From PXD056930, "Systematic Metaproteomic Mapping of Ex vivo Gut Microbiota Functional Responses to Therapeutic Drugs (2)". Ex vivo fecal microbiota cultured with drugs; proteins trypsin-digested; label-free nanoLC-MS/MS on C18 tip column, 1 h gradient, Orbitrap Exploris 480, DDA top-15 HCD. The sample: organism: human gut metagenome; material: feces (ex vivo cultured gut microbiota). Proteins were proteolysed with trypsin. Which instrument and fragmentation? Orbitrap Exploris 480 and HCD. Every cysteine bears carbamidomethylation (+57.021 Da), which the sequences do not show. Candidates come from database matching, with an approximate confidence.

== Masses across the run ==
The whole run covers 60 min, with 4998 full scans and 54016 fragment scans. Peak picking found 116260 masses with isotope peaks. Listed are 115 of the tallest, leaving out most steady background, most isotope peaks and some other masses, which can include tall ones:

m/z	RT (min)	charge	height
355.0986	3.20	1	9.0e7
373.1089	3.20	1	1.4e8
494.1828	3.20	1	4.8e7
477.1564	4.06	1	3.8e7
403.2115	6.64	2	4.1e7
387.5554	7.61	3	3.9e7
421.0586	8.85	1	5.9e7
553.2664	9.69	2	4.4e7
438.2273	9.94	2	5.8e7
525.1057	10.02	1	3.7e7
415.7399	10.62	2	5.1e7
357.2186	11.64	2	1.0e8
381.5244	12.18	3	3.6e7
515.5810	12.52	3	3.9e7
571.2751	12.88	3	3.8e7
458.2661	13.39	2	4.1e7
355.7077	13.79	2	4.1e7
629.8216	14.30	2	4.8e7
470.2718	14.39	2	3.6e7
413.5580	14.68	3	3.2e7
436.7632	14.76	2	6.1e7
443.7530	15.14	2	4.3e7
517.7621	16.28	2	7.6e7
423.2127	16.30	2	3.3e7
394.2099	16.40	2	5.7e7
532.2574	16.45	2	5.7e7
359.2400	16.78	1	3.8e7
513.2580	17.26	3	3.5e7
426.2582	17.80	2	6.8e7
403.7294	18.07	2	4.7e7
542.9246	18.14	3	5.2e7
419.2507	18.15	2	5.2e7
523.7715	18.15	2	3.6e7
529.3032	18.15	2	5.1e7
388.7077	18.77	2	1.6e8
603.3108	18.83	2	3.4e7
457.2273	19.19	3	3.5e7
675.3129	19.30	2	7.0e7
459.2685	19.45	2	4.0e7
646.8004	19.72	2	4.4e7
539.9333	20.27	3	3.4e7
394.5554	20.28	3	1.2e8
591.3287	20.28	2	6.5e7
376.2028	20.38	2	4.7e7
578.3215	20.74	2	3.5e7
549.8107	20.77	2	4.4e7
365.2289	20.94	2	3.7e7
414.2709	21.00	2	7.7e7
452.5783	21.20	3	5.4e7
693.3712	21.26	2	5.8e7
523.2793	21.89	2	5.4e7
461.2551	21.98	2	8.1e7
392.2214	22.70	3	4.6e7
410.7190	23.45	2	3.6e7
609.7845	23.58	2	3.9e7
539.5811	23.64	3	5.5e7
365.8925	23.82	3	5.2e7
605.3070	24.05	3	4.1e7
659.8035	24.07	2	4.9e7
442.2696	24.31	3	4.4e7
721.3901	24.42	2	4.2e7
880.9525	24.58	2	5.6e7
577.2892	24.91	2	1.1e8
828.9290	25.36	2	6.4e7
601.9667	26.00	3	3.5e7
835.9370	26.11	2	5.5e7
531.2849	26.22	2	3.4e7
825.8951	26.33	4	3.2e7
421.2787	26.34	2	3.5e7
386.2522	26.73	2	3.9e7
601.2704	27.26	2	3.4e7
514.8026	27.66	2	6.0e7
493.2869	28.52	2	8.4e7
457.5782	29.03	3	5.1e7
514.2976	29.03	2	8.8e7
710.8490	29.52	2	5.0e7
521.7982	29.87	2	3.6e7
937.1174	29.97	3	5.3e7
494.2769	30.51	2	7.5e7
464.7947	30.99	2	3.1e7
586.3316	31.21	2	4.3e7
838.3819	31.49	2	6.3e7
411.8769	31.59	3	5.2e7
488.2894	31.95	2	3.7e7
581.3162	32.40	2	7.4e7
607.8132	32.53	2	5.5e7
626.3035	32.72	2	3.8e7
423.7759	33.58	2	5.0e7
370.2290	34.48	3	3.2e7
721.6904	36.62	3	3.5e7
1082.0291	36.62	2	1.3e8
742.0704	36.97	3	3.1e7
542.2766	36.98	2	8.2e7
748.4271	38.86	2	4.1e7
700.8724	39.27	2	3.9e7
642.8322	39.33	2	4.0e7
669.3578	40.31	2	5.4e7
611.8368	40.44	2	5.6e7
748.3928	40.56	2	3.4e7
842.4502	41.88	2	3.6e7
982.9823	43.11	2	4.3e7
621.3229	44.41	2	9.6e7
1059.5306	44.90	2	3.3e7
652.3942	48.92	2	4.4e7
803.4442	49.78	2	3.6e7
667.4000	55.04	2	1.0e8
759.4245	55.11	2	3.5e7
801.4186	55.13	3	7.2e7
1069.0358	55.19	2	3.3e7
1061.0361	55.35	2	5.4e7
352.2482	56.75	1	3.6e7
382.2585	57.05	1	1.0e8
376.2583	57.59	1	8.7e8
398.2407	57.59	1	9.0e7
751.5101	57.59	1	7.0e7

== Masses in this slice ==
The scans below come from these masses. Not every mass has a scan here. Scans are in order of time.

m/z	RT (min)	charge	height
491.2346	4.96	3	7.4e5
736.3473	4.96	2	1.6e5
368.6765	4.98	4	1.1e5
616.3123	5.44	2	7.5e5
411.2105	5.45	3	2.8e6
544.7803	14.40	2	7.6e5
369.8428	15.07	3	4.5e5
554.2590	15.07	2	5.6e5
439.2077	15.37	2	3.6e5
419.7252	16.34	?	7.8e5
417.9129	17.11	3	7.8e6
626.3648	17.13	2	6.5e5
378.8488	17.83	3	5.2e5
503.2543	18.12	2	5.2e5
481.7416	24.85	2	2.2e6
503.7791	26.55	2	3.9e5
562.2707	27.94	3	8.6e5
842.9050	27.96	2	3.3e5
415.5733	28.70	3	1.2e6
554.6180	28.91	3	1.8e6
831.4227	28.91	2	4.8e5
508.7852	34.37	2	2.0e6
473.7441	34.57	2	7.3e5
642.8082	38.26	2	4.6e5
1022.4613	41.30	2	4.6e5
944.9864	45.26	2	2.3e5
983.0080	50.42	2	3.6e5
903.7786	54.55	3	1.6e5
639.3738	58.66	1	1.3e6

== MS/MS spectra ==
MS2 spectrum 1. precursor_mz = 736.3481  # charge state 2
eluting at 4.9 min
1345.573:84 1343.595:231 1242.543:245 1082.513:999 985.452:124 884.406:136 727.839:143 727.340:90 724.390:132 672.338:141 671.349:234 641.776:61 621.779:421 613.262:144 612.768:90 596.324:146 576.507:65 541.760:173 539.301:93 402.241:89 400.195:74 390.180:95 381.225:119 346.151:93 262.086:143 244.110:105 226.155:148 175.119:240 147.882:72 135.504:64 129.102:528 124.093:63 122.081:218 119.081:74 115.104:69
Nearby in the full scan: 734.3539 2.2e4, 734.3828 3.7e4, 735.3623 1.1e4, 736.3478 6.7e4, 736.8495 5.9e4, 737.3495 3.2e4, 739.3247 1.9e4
Best hit: KTCPTCQGHGAVR, 99%
Ions assigned: 175.119 [y1]; 402.241 [y4]; 539.301 [y5]; 596.324 [y6]; 724.390 [y7]; 884.406 [y8]; 985.452 [y9]; 1082.513 [y10]; 541.760 [y10++]; 1242.543 [y11]; 621.779 [y11++]; 1343.595 [y12]; 390.180 [b3]; 612.768 [y11-H2O++]; 613.262 [y11-NH3++]; 727.340 [parent-H2O++]; 727.839 [parent-NH3++]; 262.086 [int(TC)]

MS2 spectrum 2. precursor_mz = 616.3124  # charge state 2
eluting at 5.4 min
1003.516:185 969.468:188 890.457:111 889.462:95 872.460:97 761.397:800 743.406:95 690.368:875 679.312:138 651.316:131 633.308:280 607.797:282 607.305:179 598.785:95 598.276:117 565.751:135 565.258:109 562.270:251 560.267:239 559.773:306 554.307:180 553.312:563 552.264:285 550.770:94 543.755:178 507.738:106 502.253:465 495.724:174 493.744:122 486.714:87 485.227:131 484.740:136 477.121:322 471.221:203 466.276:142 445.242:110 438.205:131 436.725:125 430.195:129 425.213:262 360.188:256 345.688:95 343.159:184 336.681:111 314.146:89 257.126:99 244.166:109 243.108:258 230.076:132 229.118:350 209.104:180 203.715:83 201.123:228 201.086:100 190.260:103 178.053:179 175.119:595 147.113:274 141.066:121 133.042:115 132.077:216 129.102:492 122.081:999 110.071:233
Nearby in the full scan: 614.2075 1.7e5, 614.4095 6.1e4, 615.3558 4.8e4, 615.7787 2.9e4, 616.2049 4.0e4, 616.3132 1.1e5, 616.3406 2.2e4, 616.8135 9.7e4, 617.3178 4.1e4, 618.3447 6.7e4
Best hit: LDNQAHSYRK, 99%
Ions assigned: 147.113 [y1]; 466.276 [y3]; 553.312 [y4]; 690.368 [y5]; 345.688 [y5++]; 761.397 [y6]; 889.462 [y7]; 445.242 [y7++]; 1003.516 [y8]; 502.253 [y8++]; 559.773 [y9++]; 229.118 [b2]; 343.159 [b3]; 471.221 [b4]; 679.312 [b6]; 129.102 [y1-H2O]; 336.681 [y5-H2O++]; 743.406 [y6-H2O]; 436.725 [y7-NH3++]; 493.744 [y8-NH3++]; 550.770 [y9-H2O++]; 201.123 [a2]; 651.316 [a6]; 607.305 [parent-H2O++]; 607.797 [parent-NH3++]; 209.104 [int(AH)]; 230.076 [int(DN)]; 243.108 [int(NQ)]; 314.146 [int(NQA)]; 110.071 [imm(H)]

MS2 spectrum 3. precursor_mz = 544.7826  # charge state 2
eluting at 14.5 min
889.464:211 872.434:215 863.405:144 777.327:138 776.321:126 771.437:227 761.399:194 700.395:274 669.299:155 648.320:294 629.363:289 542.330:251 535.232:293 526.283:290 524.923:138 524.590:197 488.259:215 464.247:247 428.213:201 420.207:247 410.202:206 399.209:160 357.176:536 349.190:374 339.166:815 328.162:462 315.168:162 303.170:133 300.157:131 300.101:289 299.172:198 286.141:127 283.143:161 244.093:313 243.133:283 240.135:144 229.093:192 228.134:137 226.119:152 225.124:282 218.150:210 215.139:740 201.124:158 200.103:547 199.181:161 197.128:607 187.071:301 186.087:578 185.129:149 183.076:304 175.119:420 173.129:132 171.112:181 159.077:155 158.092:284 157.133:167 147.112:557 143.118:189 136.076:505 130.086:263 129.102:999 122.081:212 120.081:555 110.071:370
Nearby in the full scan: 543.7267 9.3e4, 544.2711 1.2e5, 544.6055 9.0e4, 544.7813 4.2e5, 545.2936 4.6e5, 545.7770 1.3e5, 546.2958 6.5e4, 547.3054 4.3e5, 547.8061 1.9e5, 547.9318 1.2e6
Best hit: AQQILDASDK, 99%
Ions assigned: 147.112 [y1]; 420.207 [y4]; 535.232 [y5]; 648.320 [y6]; 761.399 [y7]; 889.464 [y8]; 200.103 [b2]; 328.162 [b3]; 129.102 [y1-H2O]; 130.086 [y1-NH3]; 872.434 [y8-NH3]; 183.076 [b2-NH3]

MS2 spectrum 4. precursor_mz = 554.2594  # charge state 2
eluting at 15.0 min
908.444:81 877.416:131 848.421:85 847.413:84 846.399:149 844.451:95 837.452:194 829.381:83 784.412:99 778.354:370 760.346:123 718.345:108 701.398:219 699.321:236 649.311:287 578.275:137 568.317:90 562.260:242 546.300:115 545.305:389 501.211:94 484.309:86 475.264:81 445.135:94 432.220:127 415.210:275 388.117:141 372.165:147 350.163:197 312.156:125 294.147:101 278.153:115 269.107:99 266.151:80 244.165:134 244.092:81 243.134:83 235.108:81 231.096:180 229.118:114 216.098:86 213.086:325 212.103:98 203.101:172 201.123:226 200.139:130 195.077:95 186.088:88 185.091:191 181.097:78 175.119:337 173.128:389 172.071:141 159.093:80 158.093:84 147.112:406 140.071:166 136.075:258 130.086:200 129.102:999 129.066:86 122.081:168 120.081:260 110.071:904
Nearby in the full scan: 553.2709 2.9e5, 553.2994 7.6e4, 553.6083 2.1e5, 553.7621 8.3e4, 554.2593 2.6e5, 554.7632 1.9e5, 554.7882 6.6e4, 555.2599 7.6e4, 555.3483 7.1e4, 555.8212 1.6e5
Best hit: ETVEAYHMK, 99%
Ions assigned: 147.112 [y1]; 278.153 [y2]; 415.210 [y3]; 578.275 [y4]; 649.311 [y5]; 778.354 [y6]; 877.416 [y7]; 231.096 [b2]; 129.102 [y1-H2O]; 130.086 [y1-NH3]; 760.346 [y6-H2O]; 213.086 [b2-H2O]; 312.156 [b3-H2O]; 203.101 [a2]; 372.165 [int(AYH)]; 501.211 [int(EAYH)]; 110.071 [imm(H)]; 136.075 [imm(Y)]

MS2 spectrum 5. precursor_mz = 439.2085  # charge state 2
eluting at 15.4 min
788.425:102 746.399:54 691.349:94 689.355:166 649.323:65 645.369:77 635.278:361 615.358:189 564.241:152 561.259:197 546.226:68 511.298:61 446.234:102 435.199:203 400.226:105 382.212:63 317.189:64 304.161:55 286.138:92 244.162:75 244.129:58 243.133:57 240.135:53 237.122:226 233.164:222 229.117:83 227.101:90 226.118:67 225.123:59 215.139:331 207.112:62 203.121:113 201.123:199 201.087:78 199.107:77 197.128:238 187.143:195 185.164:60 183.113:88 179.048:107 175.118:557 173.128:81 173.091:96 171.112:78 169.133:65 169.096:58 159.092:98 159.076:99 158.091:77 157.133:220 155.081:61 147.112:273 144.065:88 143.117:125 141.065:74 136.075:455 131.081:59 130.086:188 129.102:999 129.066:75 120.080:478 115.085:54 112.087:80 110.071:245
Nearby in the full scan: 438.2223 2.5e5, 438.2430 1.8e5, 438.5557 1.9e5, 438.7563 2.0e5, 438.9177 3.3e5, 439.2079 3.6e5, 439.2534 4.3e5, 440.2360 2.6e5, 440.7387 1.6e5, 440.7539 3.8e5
Best hit: ELAEMER, 90%
Ions assigned: 175.118 [y1]; 304.161 [y2]; 435.199 [y3]; 564.241 [y4]; 635.278 [y5]; 243.133 [b2]; 158.091 [y1-NH3]; 546.226 [y4-H2O]; 225.123 [b2-H2O]; 215.139 [a2]; 112.087 [imm(R-NH3)]
Apparently also in the isolation window: KDLGIVKDEAAR (3+), giving 244.129 [b2]; 317.189 [y3]; 446.234 [y4]; 561.259 [y5]; 689.355 [y6]; 788.425 [y7]

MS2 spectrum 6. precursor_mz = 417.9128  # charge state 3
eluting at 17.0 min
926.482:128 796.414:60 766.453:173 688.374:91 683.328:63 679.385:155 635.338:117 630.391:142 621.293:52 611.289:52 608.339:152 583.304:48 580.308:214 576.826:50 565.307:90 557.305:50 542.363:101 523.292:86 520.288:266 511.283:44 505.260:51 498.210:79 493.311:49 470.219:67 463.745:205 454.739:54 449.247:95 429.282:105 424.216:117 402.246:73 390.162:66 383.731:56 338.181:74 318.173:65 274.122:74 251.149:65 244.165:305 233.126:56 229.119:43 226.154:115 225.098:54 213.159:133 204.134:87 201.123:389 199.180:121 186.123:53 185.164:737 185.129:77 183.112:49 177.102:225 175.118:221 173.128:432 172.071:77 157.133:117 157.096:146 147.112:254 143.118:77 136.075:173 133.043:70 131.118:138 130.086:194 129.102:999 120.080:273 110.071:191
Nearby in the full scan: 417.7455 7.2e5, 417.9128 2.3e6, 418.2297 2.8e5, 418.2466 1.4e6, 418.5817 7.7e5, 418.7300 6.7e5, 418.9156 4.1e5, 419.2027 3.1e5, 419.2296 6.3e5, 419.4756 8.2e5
Best hit: VILCSHLGKPK, 99%
Ions assigned: 147.112 [y1]; 244.165 [y2]; 429.282 [y4]; 542.363 [y5]; 766.453 [y7]; 383.731 [y7++]; 926.482 [y8]; 463.745 [y8++]; 520.288 [y9++]; 576.826 [y10++]; 213.159 [b2]; 129.102 [y1-H2O]; 130.086 [y1-NH3]; 226.154 [y2-H2O]; 454.739 [y8-H2O++]; 511.283 [y9-H2O++]; 185.164 [a2]; 338.181 [int(SHL)]; 498.210 [int(LCSH)]; 110.071 [imm(H)]; 133.043 [imm(C(cam))]

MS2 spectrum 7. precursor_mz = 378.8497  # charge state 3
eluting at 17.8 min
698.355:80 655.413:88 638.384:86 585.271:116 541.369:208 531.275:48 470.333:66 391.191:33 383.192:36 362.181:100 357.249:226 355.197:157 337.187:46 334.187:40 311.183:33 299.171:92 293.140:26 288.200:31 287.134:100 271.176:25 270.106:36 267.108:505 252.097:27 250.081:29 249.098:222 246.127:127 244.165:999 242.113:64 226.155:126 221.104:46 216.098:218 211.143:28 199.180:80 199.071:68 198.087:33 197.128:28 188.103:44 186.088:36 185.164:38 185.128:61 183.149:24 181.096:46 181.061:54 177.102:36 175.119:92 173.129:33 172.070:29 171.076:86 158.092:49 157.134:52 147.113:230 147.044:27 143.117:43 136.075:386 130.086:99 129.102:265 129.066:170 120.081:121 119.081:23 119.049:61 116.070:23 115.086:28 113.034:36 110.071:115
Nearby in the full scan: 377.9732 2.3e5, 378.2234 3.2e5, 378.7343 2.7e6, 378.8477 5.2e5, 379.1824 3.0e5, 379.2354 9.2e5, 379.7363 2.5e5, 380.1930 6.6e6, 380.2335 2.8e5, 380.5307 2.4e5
Best hit: no peptide assigned
Part of the spectrum fits: TNALLPK (2+), giving 147.113 [y1]; 216.098 [b2]; 244.165 [y2]; 287.134 [b3]; 357.249 [y3]; 470.333 [y4]; 541.369 [y5]; 655.413 [y6]

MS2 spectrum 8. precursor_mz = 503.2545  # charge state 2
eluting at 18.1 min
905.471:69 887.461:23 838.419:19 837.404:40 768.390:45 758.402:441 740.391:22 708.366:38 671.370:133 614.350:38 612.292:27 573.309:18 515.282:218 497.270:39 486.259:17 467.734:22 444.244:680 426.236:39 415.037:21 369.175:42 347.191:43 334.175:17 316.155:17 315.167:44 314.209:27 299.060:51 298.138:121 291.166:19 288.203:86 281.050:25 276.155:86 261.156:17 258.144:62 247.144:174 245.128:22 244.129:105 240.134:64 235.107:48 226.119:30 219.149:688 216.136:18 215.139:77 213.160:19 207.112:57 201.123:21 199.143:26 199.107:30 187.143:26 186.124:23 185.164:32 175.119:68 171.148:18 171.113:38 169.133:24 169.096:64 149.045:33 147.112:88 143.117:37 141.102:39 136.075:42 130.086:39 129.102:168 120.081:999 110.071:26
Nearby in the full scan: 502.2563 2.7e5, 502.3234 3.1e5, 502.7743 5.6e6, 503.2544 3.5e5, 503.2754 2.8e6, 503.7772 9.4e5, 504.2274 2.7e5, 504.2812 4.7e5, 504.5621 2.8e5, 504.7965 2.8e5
Best hit: APEEGYAIR, 55% or none of these, 45%
Ions assigned: 175.119 [y1]; 288.203 [y2]; 708.366 [y6]; 837.404 [y7]; 467.734 [y8++]; 169.096 [b2]; 298.138 [b3]; 141.102 [a2]; 136.075 [imm(Y)]

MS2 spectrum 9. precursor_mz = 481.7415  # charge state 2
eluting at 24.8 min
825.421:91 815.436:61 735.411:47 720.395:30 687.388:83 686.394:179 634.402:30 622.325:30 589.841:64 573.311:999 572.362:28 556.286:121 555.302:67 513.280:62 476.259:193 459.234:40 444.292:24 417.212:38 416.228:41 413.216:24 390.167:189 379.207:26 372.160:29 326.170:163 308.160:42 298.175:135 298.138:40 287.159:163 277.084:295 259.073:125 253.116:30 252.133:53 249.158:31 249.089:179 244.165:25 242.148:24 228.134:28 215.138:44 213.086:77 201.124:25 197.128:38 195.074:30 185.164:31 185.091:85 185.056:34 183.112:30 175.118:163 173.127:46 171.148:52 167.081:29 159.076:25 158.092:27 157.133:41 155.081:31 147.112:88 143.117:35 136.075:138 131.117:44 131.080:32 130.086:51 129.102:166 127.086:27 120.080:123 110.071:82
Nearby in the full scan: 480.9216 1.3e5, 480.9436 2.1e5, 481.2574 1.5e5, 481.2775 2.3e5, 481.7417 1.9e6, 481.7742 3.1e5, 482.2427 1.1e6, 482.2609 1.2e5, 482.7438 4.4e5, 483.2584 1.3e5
Best hit: M(ox)ELPPGFR, 99%
Ions assigned: 175.118 [y1]; 379.207 [y3]; 476.259 [y4]; 573.311 [y5]; 287.159 [y5++]; 686.394 [y6]; 815.436 [y7]; 277.084 [b2]; 390.167 [b3]; 158.092 [y1-NH3]; 459.234 [y4-NH3]; 556.286 [y5-NH3]; 213.086 [b2-CH4SO]; 259.073 [b2-H2O]; 326.170 [b3-CH4SO]; 372.160 [b3-H2O]; 249.089 [a2]; 127.086 [int(PG-CO)]; 155.081 [int(PG)]; 252.133 [int(PPG)]; 120.080 [imm(F)]

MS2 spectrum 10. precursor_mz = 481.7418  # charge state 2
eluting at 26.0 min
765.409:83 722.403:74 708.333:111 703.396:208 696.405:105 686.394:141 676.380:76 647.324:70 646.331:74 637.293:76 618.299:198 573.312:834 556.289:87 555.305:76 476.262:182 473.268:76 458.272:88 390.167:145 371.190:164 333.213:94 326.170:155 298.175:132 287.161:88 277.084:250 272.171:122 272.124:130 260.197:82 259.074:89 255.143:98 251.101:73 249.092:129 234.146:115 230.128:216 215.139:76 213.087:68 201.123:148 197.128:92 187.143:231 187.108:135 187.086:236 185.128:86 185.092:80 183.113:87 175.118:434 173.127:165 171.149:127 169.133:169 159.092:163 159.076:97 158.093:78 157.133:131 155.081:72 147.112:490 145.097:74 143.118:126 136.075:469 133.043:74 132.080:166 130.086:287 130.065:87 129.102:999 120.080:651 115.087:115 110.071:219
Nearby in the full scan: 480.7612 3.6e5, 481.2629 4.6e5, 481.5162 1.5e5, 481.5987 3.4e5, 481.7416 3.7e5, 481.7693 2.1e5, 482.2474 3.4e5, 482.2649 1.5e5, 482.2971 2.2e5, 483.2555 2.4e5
Same precursor as scan 9. The peaks in common include scan 9's b2, b3, y1, y4, y5, y5++ and y6.
Best hit: M(ox)ELPPGFR, 95%
Ions assigned: 175.118 [y1]; 476.262 [y4]; 573.312 [y5]; 287.161 [y5++]; 686.394 [y6]; 277.084 [b2]; 390.167 [b3]; 158.093 [y1-NH3]; 556.289 [y5-NH3]; 213.087 [b2-CH4SO]; 259.074 [b2-H2O]; 326.170 [b3-CH4SO]; 249.092 [a2]; 120.080 [imm(F)]

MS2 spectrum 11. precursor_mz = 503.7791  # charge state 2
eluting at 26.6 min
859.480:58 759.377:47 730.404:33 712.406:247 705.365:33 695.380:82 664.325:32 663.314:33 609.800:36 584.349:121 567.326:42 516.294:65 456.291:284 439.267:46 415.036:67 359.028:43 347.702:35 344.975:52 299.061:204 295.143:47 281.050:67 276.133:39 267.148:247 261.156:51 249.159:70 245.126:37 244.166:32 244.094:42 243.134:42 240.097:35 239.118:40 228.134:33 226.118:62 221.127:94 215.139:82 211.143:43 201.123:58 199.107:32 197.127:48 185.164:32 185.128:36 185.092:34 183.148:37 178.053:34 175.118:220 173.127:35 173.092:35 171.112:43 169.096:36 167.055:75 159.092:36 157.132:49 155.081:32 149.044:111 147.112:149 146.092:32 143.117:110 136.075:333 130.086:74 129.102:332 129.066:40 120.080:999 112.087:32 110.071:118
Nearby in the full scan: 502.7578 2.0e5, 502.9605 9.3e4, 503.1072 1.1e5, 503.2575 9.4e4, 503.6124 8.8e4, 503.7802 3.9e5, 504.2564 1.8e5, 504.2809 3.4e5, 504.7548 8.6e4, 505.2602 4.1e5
Best hit: FFQQPALR, 99%
Ions assigned: 175.118 [y1]; 456.291 [y4]; 584.349 [y5]; 712.406 [y6]; 859.480 [y7]; 295.143 [b2]; 439.267 [y4-NH3]; 567.326 [y5-NH3]; 695.380 [y6-NH3]; 267.148 [a2]; 157.132 [int(AL-CO)]; 169.096 [int(PA)]; 185.128 [int(AL)]; 226.118 [int(QP)]; 276.133 [int(FQ)]; 112.087 [imm(R-NH3)]; 120.080 [imm(F)]

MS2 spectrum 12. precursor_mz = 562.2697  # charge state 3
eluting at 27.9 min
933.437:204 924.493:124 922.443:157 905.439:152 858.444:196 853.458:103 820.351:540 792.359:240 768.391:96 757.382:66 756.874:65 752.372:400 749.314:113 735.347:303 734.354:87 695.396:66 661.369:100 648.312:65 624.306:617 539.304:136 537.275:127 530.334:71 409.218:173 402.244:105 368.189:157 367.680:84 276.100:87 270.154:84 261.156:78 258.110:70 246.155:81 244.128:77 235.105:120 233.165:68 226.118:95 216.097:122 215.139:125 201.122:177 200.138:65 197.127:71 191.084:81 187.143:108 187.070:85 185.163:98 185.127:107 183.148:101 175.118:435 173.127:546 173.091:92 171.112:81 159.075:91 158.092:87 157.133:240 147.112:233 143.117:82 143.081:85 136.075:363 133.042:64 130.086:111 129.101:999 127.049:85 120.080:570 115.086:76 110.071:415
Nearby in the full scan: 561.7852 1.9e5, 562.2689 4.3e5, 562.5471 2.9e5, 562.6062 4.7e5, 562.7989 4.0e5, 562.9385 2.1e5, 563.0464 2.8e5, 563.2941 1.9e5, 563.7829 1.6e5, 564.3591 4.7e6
Best hit: GDADRFSALQSQYAR, 99%
Ions assigned: 175.118 [y1]; 246.155 [y2]; 409.218 [y3]; 537.275 [y4]; 624.306 [y5]; 752.372 [y6]; 756.874 [y13++]; 258.110 [b5++]; 749.314 [b7]; 820.351 [b8]; 933.437 [b9]; 158.092 [y1-NH3]; 734.354 [y6-H2O]; 735.347 [y6-NH3]; 367.680 [y6-H2O++]; 216.097 [a3]; 792.359 [a8]; 905.439 [a9]; 120.080 [imm(F)]; 136.075 [imm(Y)]; 757.382 [y13++ isotope]
Apparently also in the isolation window: SDKPIGHLFAAGEATGGVHGAVR (4+), giving 402.244 [y4]; 539.304 [y5]; 853.458 [y9]; 924.493 [y10]

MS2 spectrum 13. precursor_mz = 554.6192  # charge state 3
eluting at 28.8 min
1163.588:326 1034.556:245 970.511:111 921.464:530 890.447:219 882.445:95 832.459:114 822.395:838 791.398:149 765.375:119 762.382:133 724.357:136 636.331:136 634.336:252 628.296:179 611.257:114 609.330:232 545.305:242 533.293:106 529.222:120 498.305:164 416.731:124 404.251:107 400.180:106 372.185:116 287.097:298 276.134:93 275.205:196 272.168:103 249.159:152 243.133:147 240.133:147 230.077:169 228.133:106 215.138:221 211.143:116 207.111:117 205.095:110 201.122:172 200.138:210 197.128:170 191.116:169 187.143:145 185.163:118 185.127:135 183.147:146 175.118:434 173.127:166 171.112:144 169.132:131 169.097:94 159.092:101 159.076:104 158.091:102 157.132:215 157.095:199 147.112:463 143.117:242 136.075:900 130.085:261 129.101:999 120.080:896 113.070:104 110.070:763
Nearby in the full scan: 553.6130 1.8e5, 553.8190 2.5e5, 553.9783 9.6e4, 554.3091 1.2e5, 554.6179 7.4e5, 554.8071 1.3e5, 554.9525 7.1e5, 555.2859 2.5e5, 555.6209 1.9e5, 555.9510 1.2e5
Best hit: VGDNIEIVGMTEEKK, 99%
Ions assigned: 147.112 [y1]; 275.205 [y2]; 404.251 [y3]; 533.293 [y4]; 634.336 [y5]; 765.375 [y6]; 822.395 [y7]; 921.464 [y8]; 1034.556 [y9]; 1163.588 [y10]; 157.095 [b2]; 130.085 [y1-NH3]; 611.257 [b6-NH3]; 129.101 [a2]; 287.097 [int(GDN)]; 400.180 [int(GDNI)]

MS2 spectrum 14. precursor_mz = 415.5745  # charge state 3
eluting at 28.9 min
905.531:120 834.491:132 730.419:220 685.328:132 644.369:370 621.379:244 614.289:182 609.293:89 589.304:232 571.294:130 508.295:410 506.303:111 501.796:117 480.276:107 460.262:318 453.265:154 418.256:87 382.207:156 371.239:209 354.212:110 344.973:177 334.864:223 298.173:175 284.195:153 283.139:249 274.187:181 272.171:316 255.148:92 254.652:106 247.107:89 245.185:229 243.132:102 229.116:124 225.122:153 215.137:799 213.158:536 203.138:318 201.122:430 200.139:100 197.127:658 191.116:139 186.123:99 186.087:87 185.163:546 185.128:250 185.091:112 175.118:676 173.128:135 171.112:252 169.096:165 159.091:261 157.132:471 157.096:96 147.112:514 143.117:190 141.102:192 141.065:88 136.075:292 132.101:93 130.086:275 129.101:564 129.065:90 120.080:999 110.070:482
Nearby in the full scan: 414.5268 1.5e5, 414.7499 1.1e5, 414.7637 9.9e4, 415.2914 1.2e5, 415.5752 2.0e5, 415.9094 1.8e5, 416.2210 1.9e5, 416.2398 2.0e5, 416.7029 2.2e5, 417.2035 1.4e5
Best hit: ELPANVIHVPR, 99%
Ions assigned: 175.118 [y1]; 272.171 [y2]; 371.239 [y3]; 186.123 [y3++]; 508.295 [y4]; 254.652 [y4++]; 621.379 [y5]; 834.491 [y7]; 905.531 [y8]; 453.265 [y8++]; 501.796 [y9++]; 334.864 [y9+++]; 243.132 [b2]; 255.148 [y2-NH3]; 354.212 [y3-NH3]; 225.122 [b2-H2O]; 215.137 [a2]; 283.139 [int(PAN)]; 382.207 [int(PANV)]; 110.070 [imm(H)]

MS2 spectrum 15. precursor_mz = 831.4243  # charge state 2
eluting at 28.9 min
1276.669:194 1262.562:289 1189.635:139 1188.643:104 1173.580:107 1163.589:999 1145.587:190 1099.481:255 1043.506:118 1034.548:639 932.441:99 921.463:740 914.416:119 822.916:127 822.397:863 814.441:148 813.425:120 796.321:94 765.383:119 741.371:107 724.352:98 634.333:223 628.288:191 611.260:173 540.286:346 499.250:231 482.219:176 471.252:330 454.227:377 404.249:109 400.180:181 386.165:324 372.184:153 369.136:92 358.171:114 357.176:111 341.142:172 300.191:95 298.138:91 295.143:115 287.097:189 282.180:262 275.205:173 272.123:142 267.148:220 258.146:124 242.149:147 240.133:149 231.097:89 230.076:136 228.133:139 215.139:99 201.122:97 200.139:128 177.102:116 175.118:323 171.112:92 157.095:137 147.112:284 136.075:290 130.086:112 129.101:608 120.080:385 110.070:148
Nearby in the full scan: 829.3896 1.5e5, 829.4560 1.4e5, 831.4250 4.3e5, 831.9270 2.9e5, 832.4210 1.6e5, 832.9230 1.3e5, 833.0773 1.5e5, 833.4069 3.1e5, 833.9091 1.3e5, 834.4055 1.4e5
The same neutral mass as scan 13, at another charge and at about the same time. The peaks in common include that scan's y2, y3, y5, y6, y7, y8, y9 and y10.
Best hit: VGDNIEIVGMTEEKK, 99%
Ions assigned: 147.112 [y1]; 275.205 [y2]; 404.249 [y3]; 634.333 [y5]; 765.383 [y6]; 822.397 [y7]; 921.463 [y8]; 1034.548 [y9]; 1163.589 [y10]; 1276.669 [y11]; 157.095 [b2]; 272.123 [b3]; 386.165 [b4]; 499.250 [b5]; 628.288 [b6]; 741.371 [b7]; 130.086 [y1-NH3]; 1145.587 [y10-H2O]; 369.136 [b4-NH3]; 482.219 [b5-NH3]; 611.260 [b6-NH3]; 724.352 [b7-NH3]; 129.101 [a2]; 358.171 [a4]; 471.252 [a5]; 822.916 [parent-NH3++]; 200.139 [int(NI-CO)]; 228.133 [int(NI)]; 230.076 [int(DN)]; 231.097 [int(TE)]; 287.097 [int(GDN)]; 357.176 [int(NIE)]; 400.180 [int(GDNI)]

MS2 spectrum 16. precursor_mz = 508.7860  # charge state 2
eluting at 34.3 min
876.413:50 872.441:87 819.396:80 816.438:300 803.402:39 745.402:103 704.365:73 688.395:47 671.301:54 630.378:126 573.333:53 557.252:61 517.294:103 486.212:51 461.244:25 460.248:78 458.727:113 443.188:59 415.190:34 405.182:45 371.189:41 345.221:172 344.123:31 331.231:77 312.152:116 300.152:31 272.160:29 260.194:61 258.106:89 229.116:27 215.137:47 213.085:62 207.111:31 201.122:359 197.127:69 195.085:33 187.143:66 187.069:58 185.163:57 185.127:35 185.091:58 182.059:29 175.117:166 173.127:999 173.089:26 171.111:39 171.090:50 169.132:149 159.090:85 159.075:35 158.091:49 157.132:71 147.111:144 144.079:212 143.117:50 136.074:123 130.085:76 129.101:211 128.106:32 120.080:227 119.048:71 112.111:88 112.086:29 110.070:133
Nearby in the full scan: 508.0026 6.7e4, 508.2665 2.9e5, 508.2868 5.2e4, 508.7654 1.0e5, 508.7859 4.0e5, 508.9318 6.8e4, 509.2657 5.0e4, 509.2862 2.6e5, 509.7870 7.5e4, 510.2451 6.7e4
Best hit: SLADIGEALK, 95%
Ions assigned: 147.111 [y1]; 260.194 [y2]; 331.231 [y3]; 517.294 [y5]; 630.378 [y6]; 745.402 [y7]; 816.438 [y8]; 201.122 [b2]; 272.160 [b3]; 129.101 [y1-H2O]; 130.085 [y1-NH3]; 173.127 [a2]; 258.106 [int(GEA)]; 300.152 [int(LAD)]; 371.189 [int(IGEA)]

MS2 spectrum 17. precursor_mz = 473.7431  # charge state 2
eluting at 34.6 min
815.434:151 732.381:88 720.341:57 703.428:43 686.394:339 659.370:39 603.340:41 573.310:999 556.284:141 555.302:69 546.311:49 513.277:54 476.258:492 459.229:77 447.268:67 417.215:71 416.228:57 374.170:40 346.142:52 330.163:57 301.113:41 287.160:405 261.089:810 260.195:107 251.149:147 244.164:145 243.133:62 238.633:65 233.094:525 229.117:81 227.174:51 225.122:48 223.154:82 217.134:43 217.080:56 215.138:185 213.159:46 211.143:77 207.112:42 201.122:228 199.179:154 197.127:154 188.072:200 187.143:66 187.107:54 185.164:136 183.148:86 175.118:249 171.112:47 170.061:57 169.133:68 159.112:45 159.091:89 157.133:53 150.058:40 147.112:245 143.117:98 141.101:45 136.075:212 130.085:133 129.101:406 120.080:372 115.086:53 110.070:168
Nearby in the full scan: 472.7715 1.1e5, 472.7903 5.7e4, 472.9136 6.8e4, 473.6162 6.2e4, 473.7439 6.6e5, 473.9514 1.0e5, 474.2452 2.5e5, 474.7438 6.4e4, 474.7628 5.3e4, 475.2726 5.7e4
Against scan 9, this peptide measures about 16.00 Da lighter. Shared peaks include scan 9's y1, y4, y5, y5++, y6 and y7. Shifted by that mass: that scan's b2 to 261.089, b3 to 374.170.
Best hit: MELPPGFR, 99%
Ions assigned: 175.118 [y1]; 476.258 [y4]; 238.633 [y4++]; 573.310 [y5]; 287.160 [y5++]; 686.394 [y6]; 815.434 [y7]; 261.089 [b2]; 374.170 [b3]; 459.229 [y4-NH3]; 556.284 [y5-NH3]; 233.094 [a2]; 183.148 [int(LP-CO)]; 211.143 [int(LP)]; 215.138 [int(EL-CO)]; 225.122 [int(EL-H2O)]; 243.133 [int(EL)]; 120.080 [imm(F)]

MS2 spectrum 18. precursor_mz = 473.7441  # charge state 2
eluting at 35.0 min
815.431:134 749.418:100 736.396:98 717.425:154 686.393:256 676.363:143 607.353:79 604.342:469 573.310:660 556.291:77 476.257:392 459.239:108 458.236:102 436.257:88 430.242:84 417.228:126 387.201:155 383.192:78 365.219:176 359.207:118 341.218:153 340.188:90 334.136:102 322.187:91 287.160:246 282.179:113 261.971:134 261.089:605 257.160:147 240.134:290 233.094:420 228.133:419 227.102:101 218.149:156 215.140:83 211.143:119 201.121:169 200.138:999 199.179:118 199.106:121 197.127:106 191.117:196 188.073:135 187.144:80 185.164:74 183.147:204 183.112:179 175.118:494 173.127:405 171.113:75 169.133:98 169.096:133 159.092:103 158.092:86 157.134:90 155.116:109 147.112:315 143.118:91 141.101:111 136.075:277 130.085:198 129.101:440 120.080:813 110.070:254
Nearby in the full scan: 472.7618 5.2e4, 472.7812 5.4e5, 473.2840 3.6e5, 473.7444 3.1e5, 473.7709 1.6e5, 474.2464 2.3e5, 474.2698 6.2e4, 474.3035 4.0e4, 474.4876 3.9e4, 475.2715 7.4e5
Same precursor as scan 17 and at about the same time. Shared peaks include scan 17's b2, y1, y4, y5, y5++, y6 and y7.
Best hit: MELPPGFR, 99%
Ions assigned: 175.118 [y1]; 322.187 [y2]; 476.257 [y4]; 573.310 [y5]; 287.160 [y5++]; 686.393 [y6]; 815.431 [y7]; 261.089 [b2]; 158.092 [y1-NH3]; 459.239 [y4-NH3]; 556.291 [y5-NH3]; 233.094 [a2]; 365.219 [int(LPPG)]; 120.080 [imm(F)]

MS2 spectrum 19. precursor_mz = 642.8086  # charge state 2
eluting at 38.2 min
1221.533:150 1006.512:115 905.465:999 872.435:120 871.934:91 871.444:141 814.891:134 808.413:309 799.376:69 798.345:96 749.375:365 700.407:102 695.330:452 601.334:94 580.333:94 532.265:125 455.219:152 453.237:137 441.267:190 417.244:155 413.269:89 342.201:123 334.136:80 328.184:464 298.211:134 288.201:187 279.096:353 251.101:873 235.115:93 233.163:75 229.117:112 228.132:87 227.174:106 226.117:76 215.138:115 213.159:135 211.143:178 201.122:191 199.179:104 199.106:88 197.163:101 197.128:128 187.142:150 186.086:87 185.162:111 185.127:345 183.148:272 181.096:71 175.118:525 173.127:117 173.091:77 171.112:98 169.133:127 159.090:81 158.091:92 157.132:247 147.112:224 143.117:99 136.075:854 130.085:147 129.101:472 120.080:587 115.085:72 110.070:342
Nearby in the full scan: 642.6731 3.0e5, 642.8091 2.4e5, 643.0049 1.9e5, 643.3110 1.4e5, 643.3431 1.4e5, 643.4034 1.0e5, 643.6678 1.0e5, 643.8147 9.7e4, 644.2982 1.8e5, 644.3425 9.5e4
Best hit: DYTPLYDELR, 99%
Ions assigned: 175.118 [y1]; 288.201 [y2]; 417.244 [y3]; 532.265 [y4]; 695.330 [y5]; 808.413 [y6]; 905.465 [y7]; 453.237 [y7++]; 1006.512 [y8]; 279.096 [b2]; 158.091 [y1-NH3]; 251.101 [a2]; 136.075 [imm(Y)]

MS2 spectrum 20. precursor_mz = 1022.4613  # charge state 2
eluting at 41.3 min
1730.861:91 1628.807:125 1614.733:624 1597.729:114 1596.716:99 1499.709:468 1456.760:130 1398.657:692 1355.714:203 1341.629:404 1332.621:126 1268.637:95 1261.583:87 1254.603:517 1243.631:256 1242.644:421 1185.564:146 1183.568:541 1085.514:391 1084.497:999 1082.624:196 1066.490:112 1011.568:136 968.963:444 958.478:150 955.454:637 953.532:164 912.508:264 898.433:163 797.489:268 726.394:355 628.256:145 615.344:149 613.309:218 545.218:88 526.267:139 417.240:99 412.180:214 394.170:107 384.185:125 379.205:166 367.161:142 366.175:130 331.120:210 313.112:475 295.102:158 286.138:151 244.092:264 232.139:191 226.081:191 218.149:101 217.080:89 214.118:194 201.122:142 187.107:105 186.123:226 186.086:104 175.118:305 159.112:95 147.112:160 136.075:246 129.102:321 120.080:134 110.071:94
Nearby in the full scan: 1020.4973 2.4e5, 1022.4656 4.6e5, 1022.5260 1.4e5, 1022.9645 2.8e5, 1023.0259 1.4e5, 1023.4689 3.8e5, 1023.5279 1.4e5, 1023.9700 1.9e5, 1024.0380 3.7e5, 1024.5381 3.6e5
Best hit: ENSVDTGSAVEGGDLSFFGR, 99%
Ions assigned: 175.118 [y1]; 232.139 [y2]; 379.205 [y3]; 526.267 [y4]; 613.309 [y5]; 726.394 [y6]; 898.433 [y8]; 955.454 [y9]; 1084.497 [y10]; 1183.568 [y11]; 1254.603 [y12]; 1341.629 [y13]; 1398.657 [y14]; 1499.709 [y15]; 1614.733 [y16]; 244.092 [b2]; 331.120 [b3]; 545.218 [b5]; 1066.490 [y10-H2O]; 1596.716 [y16-H2O]; 1597.729 [y16-NH3]; 226.081 [b2-H2O]; 313.112 [b3-H2O]; 412.180 [b4-H2O]; 628.256 [b6-H2O]; 159.112 [int(SV-CO)]; 187.107 [int(SV)]; 201.122 [int(LS)]; 217.080 [int(DT)]; 286.138 [int(VEG)]; 120.080 [imm(F)]
Apparently also in the isolation window: NVTTGDTLCAVDAPVILER (2+), giving 214.118 [b2]; 417.240 [y3]; 797.489 [y7]; 912.508 [y8]; 1242.644 [y11]

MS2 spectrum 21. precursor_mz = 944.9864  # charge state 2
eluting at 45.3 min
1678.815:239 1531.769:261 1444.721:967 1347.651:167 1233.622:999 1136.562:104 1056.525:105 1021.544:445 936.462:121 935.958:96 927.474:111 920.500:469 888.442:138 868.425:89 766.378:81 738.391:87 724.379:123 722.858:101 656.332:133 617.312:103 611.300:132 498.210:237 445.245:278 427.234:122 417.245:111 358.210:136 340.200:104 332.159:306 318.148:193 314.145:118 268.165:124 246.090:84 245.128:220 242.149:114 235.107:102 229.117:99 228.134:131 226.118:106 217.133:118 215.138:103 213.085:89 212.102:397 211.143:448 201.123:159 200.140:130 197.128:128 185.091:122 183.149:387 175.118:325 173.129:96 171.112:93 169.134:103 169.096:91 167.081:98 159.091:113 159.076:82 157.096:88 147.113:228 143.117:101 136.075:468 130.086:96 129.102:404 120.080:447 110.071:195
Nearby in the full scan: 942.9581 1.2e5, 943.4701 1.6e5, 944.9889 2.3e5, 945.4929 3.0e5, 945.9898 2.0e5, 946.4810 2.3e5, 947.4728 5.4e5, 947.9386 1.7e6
Best hit: LPFSPNPDTPVLIYCR, 99%
Ions assigned: 175.118 [y1]; 498.210 [y3]; 611.300 [y4]; 724.379 [y5]; 920.500 [y7]; 1021.544 [y8]; 1136.562 [y9]; 1233.622 [y10]; 617.312 [y10++]; 1347.651 [y11]; 1444.721 [y12]; 722.858 [y12++]; 1531.769 [y13]; 766.378 [y13++]; 1678.815 [y14]; 888.442 [y15++]; 211.143 [b2]; 358.210 [b3]; 445.245 [b4]; 656.332 [b6]; 868.425 [b8]; 340.200 [b3-H2O]; 427.234 [b4-H2O]; 183.149 [a2]; 417.245 [a4]; 935.958 [parent-H2O++]; 936.462 [parent-NH3++]; 157.096 [int(SP-CO)]; 167.081 [int(SP-H2O)]; 169.134 [int(PV-CO)]; 185.091 [int(SP)]; 197.128 [int(PV)]; 212.102 [int(PN)]; 213.085 [int(PD)]; 217.133 [int(PF-CO)]; 235.107 [int(FS)]; 245.128 [int(PF)]; 332.159 [int(PFS)]; 120.080 [imm(F)]; 136.075 [imm(Y)]

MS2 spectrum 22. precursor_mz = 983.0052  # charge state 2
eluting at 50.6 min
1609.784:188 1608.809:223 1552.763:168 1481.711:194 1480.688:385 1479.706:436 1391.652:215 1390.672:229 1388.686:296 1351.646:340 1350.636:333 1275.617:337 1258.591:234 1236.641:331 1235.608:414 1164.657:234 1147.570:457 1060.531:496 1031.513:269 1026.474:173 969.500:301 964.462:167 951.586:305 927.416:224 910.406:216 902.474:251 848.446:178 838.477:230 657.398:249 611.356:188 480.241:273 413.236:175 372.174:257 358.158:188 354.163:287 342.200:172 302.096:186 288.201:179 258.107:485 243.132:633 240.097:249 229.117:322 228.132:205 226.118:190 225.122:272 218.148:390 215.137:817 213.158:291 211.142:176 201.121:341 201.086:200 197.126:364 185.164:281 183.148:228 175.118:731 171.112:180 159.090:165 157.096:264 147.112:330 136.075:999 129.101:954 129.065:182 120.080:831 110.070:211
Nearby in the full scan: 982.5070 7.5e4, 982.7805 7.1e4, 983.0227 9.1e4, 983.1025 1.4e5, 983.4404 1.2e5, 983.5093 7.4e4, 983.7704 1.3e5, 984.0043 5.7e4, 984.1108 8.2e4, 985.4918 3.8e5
Best hit: EQVEDEANVLNIVSHLR, 90%
Ions assigned: 175.118 [y1]; 288.201 [y2]; 611.356 [y5]; 838.477 [y7]; 1164.657 [y10]; 1608.809 [y14]; 258.107 [b2]; 240.097 [b2-H2O]; 110.070 [imm(H)]

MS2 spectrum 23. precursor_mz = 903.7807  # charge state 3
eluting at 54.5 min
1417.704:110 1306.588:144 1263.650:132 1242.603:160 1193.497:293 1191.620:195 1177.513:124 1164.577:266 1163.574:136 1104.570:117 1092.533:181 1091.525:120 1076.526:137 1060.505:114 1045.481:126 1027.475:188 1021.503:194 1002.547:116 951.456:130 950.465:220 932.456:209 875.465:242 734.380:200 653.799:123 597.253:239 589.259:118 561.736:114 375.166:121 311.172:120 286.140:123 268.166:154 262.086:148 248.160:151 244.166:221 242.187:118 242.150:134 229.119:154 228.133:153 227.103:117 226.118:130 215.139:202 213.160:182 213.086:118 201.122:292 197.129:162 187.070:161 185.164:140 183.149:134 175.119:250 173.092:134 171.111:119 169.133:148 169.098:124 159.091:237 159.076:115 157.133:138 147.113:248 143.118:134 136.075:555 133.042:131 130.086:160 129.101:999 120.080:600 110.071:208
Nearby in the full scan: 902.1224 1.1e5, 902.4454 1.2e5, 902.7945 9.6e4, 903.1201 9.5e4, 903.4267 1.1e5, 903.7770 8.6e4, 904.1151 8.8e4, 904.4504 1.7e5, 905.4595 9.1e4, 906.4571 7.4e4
Best hit: NM(ox)ITGAAQM(ox)DGAILVVAATDGVMAQTK, 90%
Ions assigned: 147.113 [y1]; 248.160 [y2]; 734.380 [y7]; 950.465 [y9]; 1021.503 [y10]; 1092.533 [y11]; 1191.620 [y12]; 262.086 [b2]; 375.166 [b3]; 1193.497 [b12]; 1306.588 [b13]; 129.101 [y1-H2O]; 130.086 [y1-NH3]; 932.456 [y9-H2O]; 311.172 [b3-CH4SO]; 242.150 [int(GAI)]

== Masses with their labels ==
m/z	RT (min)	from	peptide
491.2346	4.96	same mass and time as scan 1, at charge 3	KTCPTCQGHGAVR
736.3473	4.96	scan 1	KTCPTCQGHGAVR
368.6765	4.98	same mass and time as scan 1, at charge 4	KTCPTCQGHGAVR
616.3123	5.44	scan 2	LDNQAHSYRK
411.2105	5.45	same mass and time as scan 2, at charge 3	LDNQAHSYRK
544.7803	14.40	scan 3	AQQILDASDK
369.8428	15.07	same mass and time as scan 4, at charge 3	ETVEAYHMK
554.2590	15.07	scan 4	ETVEAYHMK
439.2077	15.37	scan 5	ELAEMER
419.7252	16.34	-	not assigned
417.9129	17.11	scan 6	VILCSHLGKPK
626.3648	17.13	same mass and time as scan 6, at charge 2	VILCSHLGKPK
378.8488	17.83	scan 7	not assigned
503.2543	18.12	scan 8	APEEGYAIR (uncertain)
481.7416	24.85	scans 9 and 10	M(ox)ELPPGFR
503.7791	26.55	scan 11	FFQQPALR
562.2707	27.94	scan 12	GDADRFSALQSQYAR
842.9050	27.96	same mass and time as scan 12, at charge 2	GDADRFSALQSQYAR
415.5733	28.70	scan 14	ELPANVIHVPR
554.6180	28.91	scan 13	VGDNIEIVGMTEEKK
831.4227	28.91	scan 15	VGDNIEIVGMTEEKK
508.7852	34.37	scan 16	SLADIGEALK
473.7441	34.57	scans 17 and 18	MELPPGFR
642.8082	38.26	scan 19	DYTPLYDELR
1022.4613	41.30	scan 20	ENSVDTGSAVEGGDLSFFGR
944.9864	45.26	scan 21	LPFSPNPDTPVLIYCR
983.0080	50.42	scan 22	EQVEDEANVLNIVSHLR
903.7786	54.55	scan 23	NM(ox)ITGAAQM(ox)DGAILVVAATDGVMAQTK
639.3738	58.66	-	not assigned